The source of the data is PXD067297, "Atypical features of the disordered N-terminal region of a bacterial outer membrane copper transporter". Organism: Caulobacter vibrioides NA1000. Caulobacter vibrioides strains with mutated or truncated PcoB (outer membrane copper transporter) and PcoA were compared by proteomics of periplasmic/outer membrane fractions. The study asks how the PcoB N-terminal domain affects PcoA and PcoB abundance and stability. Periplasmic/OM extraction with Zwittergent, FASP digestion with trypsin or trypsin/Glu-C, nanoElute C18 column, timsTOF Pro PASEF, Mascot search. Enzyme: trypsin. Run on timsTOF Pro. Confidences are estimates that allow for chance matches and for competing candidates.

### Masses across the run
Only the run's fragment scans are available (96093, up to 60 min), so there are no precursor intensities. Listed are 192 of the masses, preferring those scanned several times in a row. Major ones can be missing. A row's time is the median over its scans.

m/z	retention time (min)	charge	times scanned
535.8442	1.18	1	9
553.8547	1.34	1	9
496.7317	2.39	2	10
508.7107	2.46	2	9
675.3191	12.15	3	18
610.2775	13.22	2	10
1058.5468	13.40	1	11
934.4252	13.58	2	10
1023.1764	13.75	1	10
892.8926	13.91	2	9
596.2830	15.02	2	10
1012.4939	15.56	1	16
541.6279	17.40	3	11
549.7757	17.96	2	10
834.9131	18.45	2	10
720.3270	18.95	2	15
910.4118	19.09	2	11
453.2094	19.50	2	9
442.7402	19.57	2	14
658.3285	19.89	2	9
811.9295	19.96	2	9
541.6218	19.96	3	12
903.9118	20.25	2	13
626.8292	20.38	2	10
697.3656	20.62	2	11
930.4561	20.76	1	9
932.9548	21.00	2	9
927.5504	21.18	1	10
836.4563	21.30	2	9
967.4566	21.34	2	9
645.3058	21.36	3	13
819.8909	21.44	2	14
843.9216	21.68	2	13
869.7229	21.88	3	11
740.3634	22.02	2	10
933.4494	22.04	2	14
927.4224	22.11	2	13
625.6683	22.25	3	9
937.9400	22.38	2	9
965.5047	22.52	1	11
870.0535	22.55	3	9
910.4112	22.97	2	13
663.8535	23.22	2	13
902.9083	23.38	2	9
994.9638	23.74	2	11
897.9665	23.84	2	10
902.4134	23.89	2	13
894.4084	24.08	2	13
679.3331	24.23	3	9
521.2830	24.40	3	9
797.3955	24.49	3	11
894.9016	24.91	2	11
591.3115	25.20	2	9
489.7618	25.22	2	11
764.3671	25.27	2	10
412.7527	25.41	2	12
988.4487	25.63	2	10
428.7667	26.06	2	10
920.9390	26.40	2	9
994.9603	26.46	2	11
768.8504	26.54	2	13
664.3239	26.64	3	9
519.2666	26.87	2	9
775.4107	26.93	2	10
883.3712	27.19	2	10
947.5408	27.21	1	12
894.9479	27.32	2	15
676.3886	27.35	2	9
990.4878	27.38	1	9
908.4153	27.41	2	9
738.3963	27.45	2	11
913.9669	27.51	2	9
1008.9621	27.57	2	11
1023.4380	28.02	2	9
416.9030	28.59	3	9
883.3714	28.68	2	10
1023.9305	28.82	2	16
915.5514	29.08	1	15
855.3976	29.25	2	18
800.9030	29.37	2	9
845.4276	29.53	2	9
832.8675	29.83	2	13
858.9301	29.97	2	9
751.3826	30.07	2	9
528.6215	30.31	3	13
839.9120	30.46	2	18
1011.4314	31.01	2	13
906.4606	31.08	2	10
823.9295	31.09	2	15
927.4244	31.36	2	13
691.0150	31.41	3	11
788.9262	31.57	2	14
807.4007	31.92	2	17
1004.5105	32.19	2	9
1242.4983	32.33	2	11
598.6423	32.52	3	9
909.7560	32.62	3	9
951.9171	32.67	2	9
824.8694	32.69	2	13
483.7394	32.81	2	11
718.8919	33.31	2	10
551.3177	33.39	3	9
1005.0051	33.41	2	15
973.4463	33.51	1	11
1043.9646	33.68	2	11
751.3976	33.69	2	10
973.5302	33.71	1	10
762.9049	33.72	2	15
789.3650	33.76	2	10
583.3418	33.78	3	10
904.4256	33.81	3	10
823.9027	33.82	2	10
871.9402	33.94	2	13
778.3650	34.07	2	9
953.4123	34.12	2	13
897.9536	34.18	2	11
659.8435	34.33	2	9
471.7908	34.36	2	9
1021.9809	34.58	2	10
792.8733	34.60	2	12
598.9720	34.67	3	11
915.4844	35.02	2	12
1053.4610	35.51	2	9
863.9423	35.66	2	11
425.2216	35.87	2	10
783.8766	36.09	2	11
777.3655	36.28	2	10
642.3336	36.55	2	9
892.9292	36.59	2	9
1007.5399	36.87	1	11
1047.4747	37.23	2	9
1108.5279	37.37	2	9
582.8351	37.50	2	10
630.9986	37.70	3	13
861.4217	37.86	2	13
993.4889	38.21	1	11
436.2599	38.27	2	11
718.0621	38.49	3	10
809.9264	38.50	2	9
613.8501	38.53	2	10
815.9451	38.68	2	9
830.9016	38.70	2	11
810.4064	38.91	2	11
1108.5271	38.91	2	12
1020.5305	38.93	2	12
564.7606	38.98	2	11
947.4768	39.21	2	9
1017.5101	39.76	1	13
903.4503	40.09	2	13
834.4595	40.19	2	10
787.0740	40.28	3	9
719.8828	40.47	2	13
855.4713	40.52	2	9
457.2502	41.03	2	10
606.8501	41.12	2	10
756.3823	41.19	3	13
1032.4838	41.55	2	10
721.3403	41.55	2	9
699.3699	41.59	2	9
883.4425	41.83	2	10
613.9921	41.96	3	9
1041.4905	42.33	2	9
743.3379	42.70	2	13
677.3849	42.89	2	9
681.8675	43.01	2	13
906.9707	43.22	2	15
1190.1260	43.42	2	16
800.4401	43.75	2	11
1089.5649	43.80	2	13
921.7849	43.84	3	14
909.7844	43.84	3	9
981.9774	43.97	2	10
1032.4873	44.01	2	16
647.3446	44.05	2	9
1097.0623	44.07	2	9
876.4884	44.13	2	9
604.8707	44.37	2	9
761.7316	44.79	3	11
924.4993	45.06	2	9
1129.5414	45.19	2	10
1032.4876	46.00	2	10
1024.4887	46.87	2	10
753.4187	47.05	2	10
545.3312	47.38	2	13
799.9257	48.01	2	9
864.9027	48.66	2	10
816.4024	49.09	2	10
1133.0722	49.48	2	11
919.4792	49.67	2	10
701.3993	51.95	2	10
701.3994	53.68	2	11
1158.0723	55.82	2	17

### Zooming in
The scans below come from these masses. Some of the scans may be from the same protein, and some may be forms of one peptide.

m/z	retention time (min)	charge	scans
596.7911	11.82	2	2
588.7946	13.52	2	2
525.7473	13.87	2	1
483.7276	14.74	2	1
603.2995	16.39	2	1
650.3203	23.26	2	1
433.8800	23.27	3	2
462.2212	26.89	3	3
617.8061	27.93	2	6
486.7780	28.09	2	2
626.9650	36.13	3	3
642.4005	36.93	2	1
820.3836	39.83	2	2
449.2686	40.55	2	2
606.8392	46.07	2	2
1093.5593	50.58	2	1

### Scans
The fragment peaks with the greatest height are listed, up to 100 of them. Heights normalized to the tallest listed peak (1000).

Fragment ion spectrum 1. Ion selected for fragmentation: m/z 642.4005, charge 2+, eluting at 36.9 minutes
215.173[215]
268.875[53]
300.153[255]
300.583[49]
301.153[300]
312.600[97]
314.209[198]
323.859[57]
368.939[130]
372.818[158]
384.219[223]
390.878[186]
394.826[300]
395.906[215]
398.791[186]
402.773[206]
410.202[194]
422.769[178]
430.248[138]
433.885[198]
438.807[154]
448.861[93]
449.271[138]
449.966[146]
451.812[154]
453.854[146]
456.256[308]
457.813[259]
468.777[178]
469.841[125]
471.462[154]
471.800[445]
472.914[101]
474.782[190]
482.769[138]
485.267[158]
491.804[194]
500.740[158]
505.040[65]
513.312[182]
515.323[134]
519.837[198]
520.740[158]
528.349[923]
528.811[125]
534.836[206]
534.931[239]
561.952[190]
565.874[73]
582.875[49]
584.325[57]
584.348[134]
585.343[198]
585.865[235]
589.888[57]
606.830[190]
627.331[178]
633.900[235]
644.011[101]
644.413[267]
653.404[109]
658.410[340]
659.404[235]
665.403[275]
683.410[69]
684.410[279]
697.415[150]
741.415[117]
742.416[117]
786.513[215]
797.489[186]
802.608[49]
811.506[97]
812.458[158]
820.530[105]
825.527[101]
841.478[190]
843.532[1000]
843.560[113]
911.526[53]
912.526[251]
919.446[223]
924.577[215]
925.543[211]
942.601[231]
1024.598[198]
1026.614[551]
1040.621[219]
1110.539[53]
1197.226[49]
Proposed peptides:
- IDLVGKDAIVLK (confidence 0.99)
Protein: Cobaltochelatase subunit CobS (CCNA_03115, A0A0H3CCB1)
Labelled peaks:
658.410 → y6
786.513 → y7
843.532 → y8
942.601 → y9
471.800 → y9 2+
528.349 → y10 2+
585.865 → y11 2+
741.415 → b7
812.458 → b8
925.543 → b9
1024.598 → b10
825.527 → y8-H2O
924.577 → y9-H2O
519.837 → y10-NH3 2+
314.209 → a3
301.153 → int GKD

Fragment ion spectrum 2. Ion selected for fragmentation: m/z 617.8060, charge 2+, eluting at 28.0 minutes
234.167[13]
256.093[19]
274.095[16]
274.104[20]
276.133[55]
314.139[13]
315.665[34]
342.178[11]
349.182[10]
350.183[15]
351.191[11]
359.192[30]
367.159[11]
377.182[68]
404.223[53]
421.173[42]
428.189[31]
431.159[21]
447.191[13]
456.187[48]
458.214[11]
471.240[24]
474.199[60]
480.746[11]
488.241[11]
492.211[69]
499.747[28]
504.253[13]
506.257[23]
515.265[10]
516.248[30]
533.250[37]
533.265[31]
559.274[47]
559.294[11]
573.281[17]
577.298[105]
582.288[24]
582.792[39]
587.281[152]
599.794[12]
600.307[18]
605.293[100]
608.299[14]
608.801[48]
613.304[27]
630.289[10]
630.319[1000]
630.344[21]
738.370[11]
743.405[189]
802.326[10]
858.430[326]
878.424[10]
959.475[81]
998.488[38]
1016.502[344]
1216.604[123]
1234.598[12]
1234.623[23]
Proposed peptides:
- AFGTDLPESAAR (confidence 0.99)
Protein: Cobaltochelatase subunit CobS (CCNA_03115, A0A0H3CCB1)
Labelled peaks:
404.223 → y4
533.265 → y5
630.319 → y6
315.665 → y6 2+
743.405 → y7
858.430 → y8
959.475 → y9
1016.502 → y10
582.288 → y11 2+
276.133 → b3
377.182 → b4
492.211 → b5
605.293 → b6
516.248 → y5-NH3
471.240 → y9-H2O 2+
998.488 → y10-H2O
499.747 → y10-H2O 2+
573.281 → y11-H2O 2+
474.199 → b5-H2O
587.281 → b6-H2O
577.298 → a6
608.801 → parent-H2O 2+
1234.598 → parent
256.093 → int GTD-H2O
274.104 → int GTD
421.173 → int FGTD

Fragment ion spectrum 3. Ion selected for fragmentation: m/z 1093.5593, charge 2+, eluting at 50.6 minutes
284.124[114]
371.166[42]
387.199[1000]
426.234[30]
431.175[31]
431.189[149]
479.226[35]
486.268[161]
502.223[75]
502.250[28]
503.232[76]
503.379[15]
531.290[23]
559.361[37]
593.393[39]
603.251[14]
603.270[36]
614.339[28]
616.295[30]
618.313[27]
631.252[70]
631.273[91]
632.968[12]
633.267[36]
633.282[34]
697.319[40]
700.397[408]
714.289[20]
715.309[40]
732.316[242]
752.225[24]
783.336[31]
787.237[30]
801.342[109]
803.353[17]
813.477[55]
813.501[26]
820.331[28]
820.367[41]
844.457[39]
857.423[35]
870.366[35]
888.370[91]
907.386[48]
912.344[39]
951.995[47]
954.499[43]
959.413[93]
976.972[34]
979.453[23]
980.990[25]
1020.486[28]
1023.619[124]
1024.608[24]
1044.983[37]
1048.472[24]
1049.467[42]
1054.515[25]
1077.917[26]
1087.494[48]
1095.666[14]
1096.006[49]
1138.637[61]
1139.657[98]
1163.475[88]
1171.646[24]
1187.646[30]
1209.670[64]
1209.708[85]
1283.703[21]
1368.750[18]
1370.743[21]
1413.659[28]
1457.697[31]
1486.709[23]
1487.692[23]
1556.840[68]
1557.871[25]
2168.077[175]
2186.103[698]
Proposed peptides:
- [Carbamidomethyl]-PEFAETSSAADPLITLVPDR (confidence 0.75)
Protein: Cobaltochelatase subunit CobS (CCNA_03115, A0A0H3CCB1), if the peptide is right
Labelled peaks:
387.199 → y3
486.268 → y4
700.397 → y6
813.477 → y7
1023.619 → y9
1138.637 → y10
1209.670 → y11
951.995 → y18 2+
284.124 → b2
431.189 → b3
502.223 → b4
631.273 → b5
732.316 → b6
1048.472 → b10
1163.475 → b11
1486.709 → b14
801.342 → b7-H2O
888.370 → b8-H2O
959.413 → b9-H2O
2186.103 → parent

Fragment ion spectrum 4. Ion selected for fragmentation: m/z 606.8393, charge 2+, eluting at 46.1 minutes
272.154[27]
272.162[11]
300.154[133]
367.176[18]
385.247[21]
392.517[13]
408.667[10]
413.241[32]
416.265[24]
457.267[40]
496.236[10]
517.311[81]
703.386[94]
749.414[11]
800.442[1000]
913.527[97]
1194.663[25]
Proposed peptides:
- EGILPWTLQR (confidence 0.99)
Protein: Cobaltochelatase subunit CobS (CCNA_03115, A0A0H3CCB1)
Labelled peaks:
416.265 → y3
517.311 → y4
703.386 → y5
800.442 → y6
913.527 → y7
457.267 → y7 2+
300.154 → b3
413.241 → b4
272.162 → a3
385.247 → a4

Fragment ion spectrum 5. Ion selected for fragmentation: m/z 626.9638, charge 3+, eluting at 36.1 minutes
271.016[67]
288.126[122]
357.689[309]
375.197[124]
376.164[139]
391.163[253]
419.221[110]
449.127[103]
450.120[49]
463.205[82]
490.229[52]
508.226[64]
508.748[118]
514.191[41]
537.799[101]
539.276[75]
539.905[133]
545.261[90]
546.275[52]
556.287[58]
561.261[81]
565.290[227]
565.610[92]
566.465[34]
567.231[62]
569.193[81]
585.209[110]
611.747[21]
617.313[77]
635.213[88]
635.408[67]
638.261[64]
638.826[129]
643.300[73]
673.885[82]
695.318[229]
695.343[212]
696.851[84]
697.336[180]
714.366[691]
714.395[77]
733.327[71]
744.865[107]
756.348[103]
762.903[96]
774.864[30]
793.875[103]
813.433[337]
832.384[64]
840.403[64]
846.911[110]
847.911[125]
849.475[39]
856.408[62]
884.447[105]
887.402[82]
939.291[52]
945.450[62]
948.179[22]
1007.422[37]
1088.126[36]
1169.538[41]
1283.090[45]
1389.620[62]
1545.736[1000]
Proposed peptides:
- DAFGVDSDMKVPAFSHR (confidence 0.99)
Protein: Cobaltochelatase subunit CobS (CCNA_03115, A0A0H3CCB1)
Labelled peaks:
546.275 → y4
617.313 → y5
714.366 → y6
357.689 → y6 2+
813.433 → y7
695.343 → y12 2+
744.865 → y13 2+
1545.736 → y14
846.911 → y15 2+
391.163 → b4
490.229 → b5
697.336 → y6-NH3

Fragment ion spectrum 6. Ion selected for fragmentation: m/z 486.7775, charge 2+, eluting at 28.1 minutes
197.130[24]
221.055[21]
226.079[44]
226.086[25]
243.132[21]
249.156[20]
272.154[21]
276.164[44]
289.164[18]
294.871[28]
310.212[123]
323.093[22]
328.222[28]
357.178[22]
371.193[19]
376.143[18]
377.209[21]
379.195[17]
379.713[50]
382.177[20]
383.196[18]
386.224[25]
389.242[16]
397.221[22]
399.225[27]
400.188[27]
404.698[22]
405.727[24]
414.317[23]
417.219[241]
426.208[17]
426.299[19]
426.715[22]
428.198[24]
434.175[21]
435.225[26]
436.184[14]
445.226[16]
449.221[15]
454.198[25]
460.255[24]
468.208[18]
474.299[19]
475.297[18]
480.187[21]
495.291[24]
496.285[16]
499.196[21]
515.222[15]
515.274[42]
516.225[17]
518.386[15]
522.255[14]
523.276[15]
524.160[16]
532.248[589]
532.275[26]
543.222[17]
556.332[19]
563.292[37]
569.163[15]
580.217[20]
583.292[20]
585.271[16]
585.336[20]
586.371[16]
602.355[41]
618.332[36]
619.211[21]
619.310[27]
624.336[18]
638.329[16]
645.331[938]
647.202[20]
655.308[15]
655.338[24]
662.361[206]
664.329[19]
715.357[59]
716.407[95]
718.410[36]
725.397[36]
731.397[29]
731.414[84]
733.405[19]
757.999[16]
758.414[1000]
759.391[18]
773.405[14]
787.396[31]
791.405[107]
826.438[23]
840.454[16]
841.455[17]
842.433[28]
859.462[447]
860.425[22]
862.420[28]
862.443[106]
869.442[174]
Proposed peptides:
- LTLLDQNR (confidence 0.99)
Protein: Cobaltochelatase subunit CobS (CCNA_03115, A0A0H3CCB1)
Labelled peaks:
289.164 → y2
417.219 → y3
532.248 → y4
645.331 → y5
758.414 → y6
379.713 → y6 2+
859.462 → y7
328.222 → b3
556.332 → b5
400.188 → y3-NH3
515.222 → y4-NH3
371.193 → y6-NH3 2+
841.455 → y7-H2O
842.433 → y7-NH3
197.130 → b2-H2O
310.212 → b3-H2O
357.178 → int LDQ

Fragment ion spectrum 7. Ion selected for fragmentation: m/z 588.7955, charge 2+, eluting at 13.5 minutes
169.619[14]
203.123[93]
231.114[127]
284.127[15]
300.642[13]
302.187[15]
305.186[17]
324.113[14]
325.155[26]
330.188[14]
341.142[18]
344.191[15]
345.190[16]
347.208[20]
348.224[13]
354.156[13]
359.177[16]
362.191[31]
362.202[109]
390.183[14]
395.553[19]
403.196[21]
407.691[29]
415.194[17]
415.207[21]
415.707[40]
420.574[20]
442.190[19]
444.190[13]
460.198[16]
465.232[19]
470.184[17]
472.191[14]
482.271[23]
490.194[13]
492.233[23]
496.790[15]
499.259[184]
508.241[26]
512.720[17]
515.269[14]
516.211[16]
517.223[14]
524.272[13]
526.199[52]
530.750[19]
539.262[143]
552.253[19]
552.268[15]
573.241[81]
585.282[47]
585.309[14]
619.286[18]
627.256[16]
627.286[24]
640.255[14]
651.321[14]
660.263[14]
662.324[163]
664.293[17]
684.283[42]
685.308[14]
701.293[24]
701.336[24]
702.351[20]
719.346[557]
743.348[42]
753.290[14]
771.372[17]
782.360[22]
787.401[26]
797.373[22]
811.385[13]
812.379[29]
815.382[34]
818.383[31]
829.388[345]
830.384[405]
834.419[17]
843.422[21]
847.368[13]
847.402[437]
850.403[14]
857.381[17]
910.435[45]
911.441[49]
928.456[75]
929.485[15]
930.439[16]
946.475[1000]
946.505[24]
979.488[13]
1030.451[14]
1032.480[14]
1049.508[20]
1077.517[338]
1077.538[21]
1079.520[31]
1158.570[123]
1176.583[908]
Proposed peptides:
- VMVQGYHGTGK (confidence 0.99)
Protein: Cobaltochelatase subunit CobS (CCNA_03115, A0A0H3CCB1)
Labelled peaks:
305.186 → y3
362.202 → y4
499.259 → y5
662.324 → y6
719.346 → y7
847.402 → y8
946.475 → y9
1077.517 → y10
539.262 → y10 2+
231.114 → b2
330.188 → b3
515.269 → b5
815.382 → b7
344.191 → y4-H2O
701.336 → y7-H2O
829.388 → y8-H2O
830.384 → y8-NH3
415.207 → y8-H2O 2+
928.456 → y9-H2O
465.232 → y9-NH3 2+
530.750 → y10-NH3 2+
797.373 → b7-H2O
203.123 → a2
302.187 → a3
1176.583 → parent
359.177 → int MVQ

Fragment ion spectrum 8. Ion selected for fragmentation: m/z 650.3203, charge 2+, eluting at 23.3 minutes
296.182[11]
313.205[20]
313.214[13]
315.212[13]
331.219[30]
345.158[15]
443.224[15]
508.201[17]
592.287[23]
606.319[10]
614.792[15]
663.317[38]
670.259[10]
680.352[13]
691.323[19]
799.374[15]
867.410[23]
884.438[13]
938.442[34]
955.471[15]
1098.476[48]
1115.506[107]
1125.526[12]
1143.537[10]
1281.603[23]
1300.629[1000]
Proposed peptides:
- AIC[Carbamidomethyl]AGFAYDRR (confidence 0.99)
Protein: Cobaltochelatase subunit CobS (CCNA_03115, A0A0H3CCB1)
Labelled peaks:
331.219 → y2
680.352 → y5
884.438 → y7
955.471 → y8
1115.506 → y9
614.792 → y10 2+
345.158 → b3
691.323 → b7
1125.526 → b10
592.287 → y4-NH3
663.317 → y5-NH3
867.410 → y7-NH3
938.442 → y8-NH3
1098.476 → y9-NH3

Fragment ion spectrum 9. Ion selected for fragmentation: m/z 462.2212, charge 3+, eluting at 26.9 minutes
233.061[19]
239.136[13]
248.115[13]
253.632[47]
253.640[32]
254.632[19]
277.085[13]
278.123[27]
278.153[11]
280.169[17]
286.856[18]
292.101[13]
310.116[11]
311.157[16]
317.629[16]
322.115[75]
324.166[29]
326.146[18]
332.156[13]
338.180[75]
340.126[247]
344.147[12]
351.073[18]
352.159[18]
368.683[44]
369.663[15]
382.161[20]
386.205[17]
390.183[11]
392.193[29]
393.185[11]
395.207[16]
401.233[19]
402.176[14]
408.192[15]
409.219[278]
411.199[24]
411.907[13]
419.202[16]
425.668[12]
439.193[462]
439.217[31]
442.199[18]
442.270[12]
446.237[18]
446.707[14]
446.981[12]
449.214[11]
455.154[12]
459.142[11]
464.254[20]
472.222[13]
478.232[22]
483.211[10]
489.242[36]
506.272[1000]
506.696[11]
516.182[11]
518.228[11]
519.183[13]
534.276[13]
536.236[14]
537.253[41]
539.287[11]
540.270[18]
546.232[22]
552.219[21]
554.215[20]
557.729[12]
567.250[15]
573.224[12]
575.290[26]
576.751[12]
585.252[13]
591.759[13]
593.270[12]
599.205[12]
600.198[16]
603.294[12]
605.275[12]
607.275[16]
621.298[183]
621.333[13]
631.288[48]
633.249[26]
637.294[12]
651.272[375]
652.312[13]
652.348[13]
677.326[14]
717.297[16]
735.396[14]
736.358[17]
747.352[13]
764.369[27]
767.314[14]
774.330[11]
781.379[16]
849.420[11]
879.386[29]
Proposed peptides:
- DSHVPDIDPAYR (confidence 0.99)
Protein: Cobaltochelatase subunit CobS (CCNA_03115, A0A0H3CCB1)
Labelled peaks:
338.180 → y2
409.219 → y3
506.272 → y4
253.640 → y4 2+
621.298 → y5
311.157 → y5 2+
849.420 → y7
340.126 → b3
439.193 → b4
651.272 → b6
326.146 → b6 2+
764.369 → b7
879.386 → b8
392.193 → y3-NH3
489.242 → y4-NH3
603.294 → y5-H2O
322.115 → b3-H2O
518.228 → b5-H2O
411.199 → a4
736.358 → a7
324.166 → int SHV
344.147 → int DID
449.214 → int HVPD

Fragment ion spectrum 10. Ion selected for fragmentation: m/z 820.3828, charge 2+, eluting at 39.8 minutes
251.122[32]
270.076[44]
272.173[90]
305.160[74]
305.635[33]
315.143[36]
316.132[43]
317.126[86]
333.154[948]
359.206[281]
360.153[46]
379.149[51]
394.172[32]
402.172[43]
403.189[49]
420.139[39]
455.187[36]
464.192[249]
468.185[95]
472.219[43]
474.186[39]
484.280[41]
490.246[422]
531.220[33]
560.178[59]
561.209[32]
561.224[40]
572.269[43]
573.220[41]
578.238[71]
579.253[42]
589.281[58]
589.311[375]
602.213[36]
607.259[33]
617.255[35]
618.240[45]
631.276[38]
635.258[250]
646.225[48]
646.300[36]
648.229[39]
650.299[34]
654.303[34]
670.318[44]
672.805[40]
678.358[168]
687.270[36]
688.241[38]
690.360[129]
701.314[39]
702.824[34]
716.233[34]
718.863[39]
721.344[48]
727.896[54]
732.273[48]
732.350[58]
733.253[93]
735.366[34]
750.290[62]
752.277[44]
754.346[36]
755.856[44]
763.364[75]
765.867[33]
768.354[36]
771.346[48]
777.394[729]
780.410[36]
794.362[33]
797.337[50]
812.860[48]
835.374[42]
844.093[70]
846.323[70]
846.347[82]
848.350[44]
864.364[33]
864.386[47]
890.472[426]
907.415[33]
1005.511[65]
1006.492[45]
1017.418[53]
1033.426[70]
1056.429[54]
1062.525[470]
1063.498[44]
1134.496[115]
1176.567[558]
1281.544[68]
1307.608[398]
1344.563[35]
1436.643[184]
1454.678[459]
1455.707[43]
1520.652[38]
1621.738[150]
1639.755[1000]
Proposed peptides:
- NAFMNGDISTVMSPR (confidence 0.99)
Protein: Cobaltochelatase subunit CobS (CCNA_03115, A0A0H3CCB1)
Labelled peaks:
272.173 → y2
359.206 → y3
490.246 → y4
589.311 → y5
690.360 → y6
777.394 → y7
890.472 → y8
1005.511 → y9
1062.525 → y10
1176.567 → y11
1307.608 → y12
654.303 → y12 2+
1454.678 → y13
763.364 → y14 2+
333.154 → b3
464.192 → b4
578.238 → b5
635.258 → b6
750.290 → b7
1281.544 → b12
1436.643 → y13-H2O
754.346 → y14-H2O 2+
315.143 → b3-H2O
316.132 → b3-NH3
561.209 → b5-NH3
617.255 → b6-H2O
618.240 → b6-NH3
732.273 → b7-H2O
733.253 → b7-NH3
846.347 → b8-NH3
1033.426 → b10-H2O
305.160 → a3
1639.755 → parent

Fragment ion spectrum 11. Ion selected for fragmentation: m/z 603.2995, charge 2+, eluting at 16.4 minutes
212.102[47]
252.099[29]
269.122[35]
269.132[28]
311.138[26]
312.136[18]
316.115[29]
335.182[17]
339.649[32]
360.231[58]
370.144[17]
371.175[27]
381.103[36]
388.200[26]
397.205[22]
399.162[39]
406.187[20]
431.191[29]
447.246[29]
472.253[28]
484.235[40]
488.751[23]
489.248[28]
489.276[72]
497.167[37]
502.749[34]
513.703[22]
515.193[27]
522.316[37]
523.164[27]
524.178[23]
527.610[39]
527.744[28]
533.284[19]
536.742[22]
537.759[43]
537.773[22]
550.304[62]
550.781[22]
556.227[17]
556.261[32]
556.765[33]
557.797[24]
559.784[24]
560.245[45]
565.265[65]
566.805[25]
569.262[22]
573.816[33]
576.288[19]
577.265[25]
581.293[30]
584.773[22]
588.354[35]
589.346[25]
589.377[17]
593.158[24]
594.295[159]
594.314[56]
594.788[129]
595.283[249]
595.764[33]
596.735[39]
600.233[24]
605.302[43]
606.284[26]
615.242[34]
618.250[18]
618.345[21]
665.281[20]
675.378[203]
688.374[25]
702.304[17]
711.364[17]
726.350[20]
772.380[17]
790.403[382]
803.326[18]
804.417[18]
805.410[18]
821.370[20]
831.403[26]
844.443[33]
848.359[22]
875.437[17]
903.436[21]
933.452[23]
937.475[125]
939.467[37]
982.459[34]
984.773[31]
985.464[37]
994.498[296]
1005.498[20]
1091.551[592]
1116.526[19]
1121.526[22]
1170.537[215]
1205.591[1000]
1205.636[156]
Proposed peptides:
- NPGFDSVEGKR (confidence 0.99)
Protein: Cobaltochelatase subunit CobS (CCNA_03115, A0A0H3CCB1)
Labelled peaks:
360.231 → y3
489.276 → y4
588.354 → y5
675.378 → y6
790.403 → y7
937.475 → y8
994.498 → y9
1091.551 → y10
212.102 → b2
269.122 → b3
618.250 → b6
472.253 → y4-NH3
772.380 → y7-H2O
488.751 → y9-H2O 2+
537.759 → y10-NH3 2+
252.099 → b3-NH3
399.162 → b4-NH3
600.233 → b6-H2O
594.295 → parent-H2O 2+
594.788 → parent-NH3 2+
1205.591 → parent
489.248 → y9-H2O 2+ 13C

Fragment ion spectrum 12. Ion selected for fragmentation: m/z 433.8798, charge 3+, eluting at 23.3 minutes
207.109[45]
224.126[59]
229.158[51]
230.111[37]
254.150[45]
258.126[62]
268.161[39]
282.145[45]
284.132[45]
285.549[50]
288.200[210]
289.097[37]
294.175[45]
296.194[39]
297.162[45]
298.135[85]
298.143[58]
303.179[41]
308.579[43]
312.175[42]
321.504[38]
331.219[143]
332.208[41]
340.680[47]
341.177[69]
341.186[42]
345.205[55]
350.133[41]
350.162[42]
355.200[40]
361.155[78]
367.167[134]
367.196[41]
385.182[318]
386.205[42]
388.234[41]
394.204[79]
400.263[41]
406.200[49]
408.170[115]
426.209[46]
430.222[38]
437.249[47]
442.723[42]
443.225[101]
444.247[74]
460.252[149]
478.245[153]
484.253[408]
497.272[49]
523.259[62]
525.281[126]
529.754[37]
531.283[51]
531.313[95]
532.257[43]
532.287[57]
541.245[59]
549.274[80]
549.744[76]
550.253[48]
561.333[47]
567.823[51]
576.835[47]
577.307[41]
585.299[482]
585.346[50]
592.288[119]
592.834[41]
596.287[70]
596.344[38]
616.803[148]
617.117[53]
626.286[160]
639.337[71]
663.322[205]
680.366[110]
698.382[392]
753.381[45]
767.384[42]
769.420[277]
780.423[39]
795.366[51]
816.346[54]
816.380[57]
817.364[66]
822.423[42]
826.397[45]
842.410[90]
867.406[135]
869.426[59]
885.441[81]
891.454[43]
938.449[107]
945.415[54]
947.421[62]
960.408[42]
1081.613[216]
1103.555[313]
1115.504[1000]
Proposed peptides:
- AIC[Carbamidomethyl]AGFAYDRR (confidence 0.99)
Protein: Cobaltochelatase subunit CobS (CCNA_03115, A0A0H3CCB1)
Labelled peaks:
331.219 → y2
340.680 → y5 2+
442.723 → y7 2+
478.245 → y8 2+
1115.504 → y9
592.288 → y4-NH3
663.322 → y5-NH3
867.406 → y7-NH3
938.449 → y8-NH3
549.744 → y9-NH3 2+
289.097 → int C[Carbamidomethyl]AG
350.133 → int AYD

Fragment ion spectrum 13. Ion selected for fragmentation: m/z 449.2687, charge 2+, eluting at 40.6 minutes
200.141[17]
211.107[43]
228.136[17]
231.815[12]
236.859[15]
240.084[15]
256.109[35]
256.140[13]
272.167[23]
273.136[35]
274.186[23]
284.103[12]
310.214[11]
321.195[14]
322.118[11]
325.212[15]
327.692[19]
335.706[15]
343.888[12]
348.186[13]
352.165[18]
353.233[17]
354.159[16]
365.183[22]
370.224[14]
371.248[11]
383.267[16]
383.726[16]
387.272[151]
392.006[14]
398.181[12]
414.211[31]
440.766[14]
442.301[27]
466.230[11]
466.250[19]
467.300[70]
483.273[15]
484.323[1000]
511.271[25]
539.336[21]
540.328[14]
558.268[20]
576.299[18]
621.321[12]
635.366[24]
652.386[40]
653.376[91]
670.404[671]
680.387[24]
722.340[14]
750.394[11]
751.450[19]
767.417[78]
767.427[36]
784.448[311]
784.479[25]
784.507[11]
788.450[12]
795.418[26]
Proposed peptides:
- LNWPLVR (confidence 0.99)
Protein: Cobaltochelatase subunit CobS (CCNA_03115, A0A0H3CCB1)
Labelled peaks:
274.186 → y2
387.272 → y3
484.323 → y4
670.404 → y5
335.706 → y5 2+
784.448 → y6
228.136 → b2
414.211 → b3
511.271 → b4
467.300 → y4-NH3
653.376 → y5-NH3
767.417 → y6-NH3
211.107 → b2-NH3
200.141 → a2
483.273 → a4
310.214 → int PLV
398.181 → int NWP

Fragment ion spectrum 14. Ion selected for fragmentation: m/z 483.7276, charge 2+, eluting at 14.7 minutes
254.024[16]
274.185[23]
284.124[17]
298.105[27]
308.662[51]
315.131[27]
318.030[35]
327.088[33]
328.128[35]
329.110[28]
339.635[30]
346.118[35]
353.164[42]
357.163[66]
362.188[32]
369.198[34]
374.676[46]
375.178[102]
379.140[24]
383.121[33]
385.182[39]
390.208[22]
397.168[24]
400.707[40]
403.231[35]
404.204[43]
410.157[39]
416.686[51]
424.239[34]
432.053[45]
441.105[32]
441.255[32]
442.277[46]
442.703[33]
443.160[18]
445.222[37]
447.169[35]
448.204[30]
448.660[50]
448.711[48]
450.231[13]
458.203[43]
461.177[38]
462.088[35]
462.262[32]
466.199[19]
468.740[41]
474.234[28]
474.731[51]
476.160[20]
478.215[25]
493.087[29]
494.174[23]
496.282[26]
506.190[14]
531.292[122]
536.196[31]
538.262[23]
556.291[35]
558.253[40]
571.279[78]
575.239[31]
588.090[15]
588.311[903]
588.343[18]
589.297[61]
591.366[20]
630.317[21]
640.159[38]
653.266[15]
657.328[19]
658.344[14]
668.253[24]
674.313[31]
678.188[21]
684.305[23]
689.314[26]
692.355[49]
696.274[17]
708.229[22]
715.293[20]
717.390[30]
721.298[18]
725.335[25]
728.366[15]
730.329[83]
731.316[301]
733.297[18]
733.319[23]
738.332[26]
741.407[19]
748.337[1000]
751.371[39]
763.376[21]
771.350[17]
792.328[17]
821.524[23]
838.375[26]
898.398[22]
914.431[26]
Proposed peptides:
- AFC[Carbamidomethyl]GQEVR (confidence 0.99)
Protein: tRNA pseudouridine synthase A (truA, B8GYF0)
Labelled peaks:
274.185 → y2
403.231 → y3
531.292 → y4
588.311 → y5
748.337 → y6
374.676 → y6 2+
448.204 → y7 2+
379.140 → b3
792.328 → b7
571.279 → y5-NH3
730.329 → y6-H2O
731.316 → y6-NH3
474.731 → parent-H2O 2+
315.131 → int GQE
346.118 → int C[Carbamidomethyl]GQ

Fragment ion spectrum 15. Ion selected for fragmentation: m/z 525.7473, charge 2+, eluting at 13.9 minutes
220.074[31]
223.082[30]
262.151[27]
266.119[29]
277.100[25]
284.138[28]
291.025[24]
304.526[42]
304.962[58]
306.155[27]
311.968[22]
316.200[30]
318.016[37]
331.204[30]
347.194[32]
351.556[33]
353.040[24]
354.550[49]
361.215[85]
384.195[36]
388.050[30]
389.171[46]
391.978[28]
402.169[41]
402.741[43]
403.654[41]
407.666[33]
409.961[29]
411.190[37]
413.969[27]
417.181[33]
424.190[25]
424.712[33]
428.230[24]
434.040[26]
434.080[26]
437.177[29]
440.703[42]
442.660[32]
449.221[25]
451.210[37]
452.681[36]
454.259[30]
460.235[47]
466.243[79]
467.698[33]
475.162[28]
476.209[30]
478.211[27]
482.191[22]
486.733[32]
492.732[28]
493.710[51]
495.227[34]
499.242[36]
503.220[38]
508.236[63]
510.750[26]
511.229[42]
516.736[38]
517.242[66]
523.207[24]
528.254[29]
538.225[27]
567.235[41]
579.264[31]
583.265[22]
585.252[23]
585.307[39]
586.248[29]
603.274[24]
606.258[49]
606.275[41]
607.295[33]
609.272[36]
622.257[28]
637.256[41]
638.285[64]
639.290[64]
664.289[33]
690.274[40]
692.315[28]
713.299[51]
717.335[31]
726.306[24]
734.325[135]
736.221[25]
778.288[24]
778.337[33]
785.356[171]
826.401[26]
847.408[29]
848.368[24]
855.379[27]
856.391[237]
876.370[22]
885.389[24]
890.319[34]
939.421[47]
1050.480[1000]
Proposed peptides: none found

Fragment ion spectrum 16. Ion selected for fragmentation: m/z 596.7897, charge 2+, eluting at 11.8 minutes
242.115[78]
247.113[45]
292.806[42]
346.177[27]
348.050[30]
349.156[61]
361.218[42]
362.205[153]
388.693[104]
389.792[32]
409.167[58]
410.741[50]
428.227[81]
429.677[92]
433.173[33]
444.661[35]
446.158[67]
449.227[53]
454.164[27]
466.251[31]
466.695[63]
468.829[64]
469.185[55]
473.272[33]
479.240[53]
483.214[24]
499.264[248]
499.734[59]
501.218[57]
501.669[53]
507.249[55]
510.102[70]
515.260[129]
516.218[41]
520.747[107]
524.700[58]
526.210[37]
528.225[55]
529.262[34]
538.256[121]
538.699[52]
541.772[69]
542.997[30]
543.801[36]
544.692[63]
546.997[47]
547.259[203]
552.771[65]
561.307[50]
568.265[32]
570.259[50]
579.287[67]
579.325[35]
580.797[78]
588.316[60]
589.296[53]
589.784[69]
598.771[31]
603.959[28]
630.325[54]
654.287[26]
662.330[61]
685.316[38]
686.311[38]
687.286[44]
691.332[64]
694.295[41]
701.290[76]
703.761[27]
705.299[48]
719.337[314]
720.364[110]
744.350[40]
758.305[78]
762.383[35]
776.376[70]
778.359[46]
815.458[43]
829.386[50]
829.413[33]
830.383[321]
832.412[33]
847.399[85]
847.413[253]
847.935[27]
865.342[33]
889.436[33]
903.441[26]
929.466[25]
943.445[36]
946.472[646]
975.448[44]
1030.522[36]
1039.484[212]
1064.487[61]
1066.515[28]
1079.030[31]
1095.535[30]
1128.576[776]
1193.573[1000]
Against scan 7, the neutral mass is about 15.99 Da heavier. Recurring here: scan 7's y4, y5, y6, y7, y8 and y9. Shifted by that mass, divided by the ion's charge: that scan's b3 to 346.177, y10 2+ to 547.259.
Proposed peptides:
- VM[Oxidation]VQGYHGTGK (confidence 0.99)
Protein: Cobaltochelatase subunit CobS (CCNA_03115, A0A0H3CCB1)
Labelled peaks:
362.205 → y4
499.264 → y5
662.330 → y6
719.337 → y7
847.413 → y8
946.472 → y9
547.259 → y10 2+
247.113 → b2
346.177 → b3
829.386 → y8-H2O
830.383 → y8-NH3
515.260 → y10-CH4SO 2+
538.256 → y10-H2O 2+
630.325 → b6-CH4SO

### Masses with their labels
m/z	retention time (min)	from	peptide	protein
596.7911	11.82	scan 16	VM[Oxidation]VQGYHGTGK	Cobaltochelatase subunit CobS (A0A0H3CCB1)
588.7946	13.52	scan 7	VMVQGYHGTGK	Cobaltochelatase subunit CobS (A0A0H3CCB1)
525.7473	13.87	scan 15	unlabelled	-
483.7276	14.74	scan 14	AFC[Carbamidomethyl]GQEVR	truA
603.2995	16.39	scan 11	NPGFDSVEGKR	Cobaltochelatase subunit CobS (A0A0H3CCB1)
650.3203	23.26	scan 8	AIC[Carbamidomethyl]AGFAYDRR	Cobaltochelatase subunit CobS (A0A0H3CCB1)
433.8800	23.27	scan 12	AIC[Carbamidomethyl]AGFAYDRR	Cobaltochelatase subunit CobS (A0A0H3CCB1)
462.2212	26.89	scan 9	DSHVPDIDPAYR	Cobaltochelatase subunit CobS (A0A0H3CCB1)
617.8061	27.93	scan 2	AFGTDLPESAAR	Cobaltochelatase subunit CobS (A0A0H3CCB1)
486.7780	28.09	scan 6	LTLLDQNR	Cobaltochelatase subunit CobS (A0A0H3CCB1)
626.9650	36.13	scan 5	DAFGVDSDMKVPAFSHR	Cobaltochelatase subunit CobS (A0A0H3CCB1)
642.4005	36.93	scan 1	IDLVGKDAIVLK	Cobaltochelatase subunit CobS (A0A0H3CCB1)
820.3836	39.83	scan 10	NAFMNGDISTVMSPR	Cobaltochelatase subunit CobS (A0A0H3CCB1)
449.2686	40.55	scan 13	LNWPLVR	Cobaltochelatase subunit CobS (A0A0H3CCB1)
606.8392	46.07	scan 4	EGILPWTLQR	Cobaltochelatase subunit CobS (A0A0H3CCB1)
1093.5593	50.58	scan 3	[Carbamidomethyl]-PEFAETSSAADPLITLVPDR (uncertain)	Cobaltochelatase subunit CobS (A0A0H3CCB1), if the peptide is right

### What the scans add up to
- Scans 1, 2, 4, 5, 6, 7, 8, 9, 10, 11, 12, 13 and 16: 11 peptides of Cobaltochelatase subunit CobS (CCNA_03115, A0A0H3CCB1). These scans cover residues 27-55, 63-84, 95-101, 111-122, 132-141, 171-178, 240-250, 264-278 and 321-332 of its 336 residues. Scan 3 may belong here too.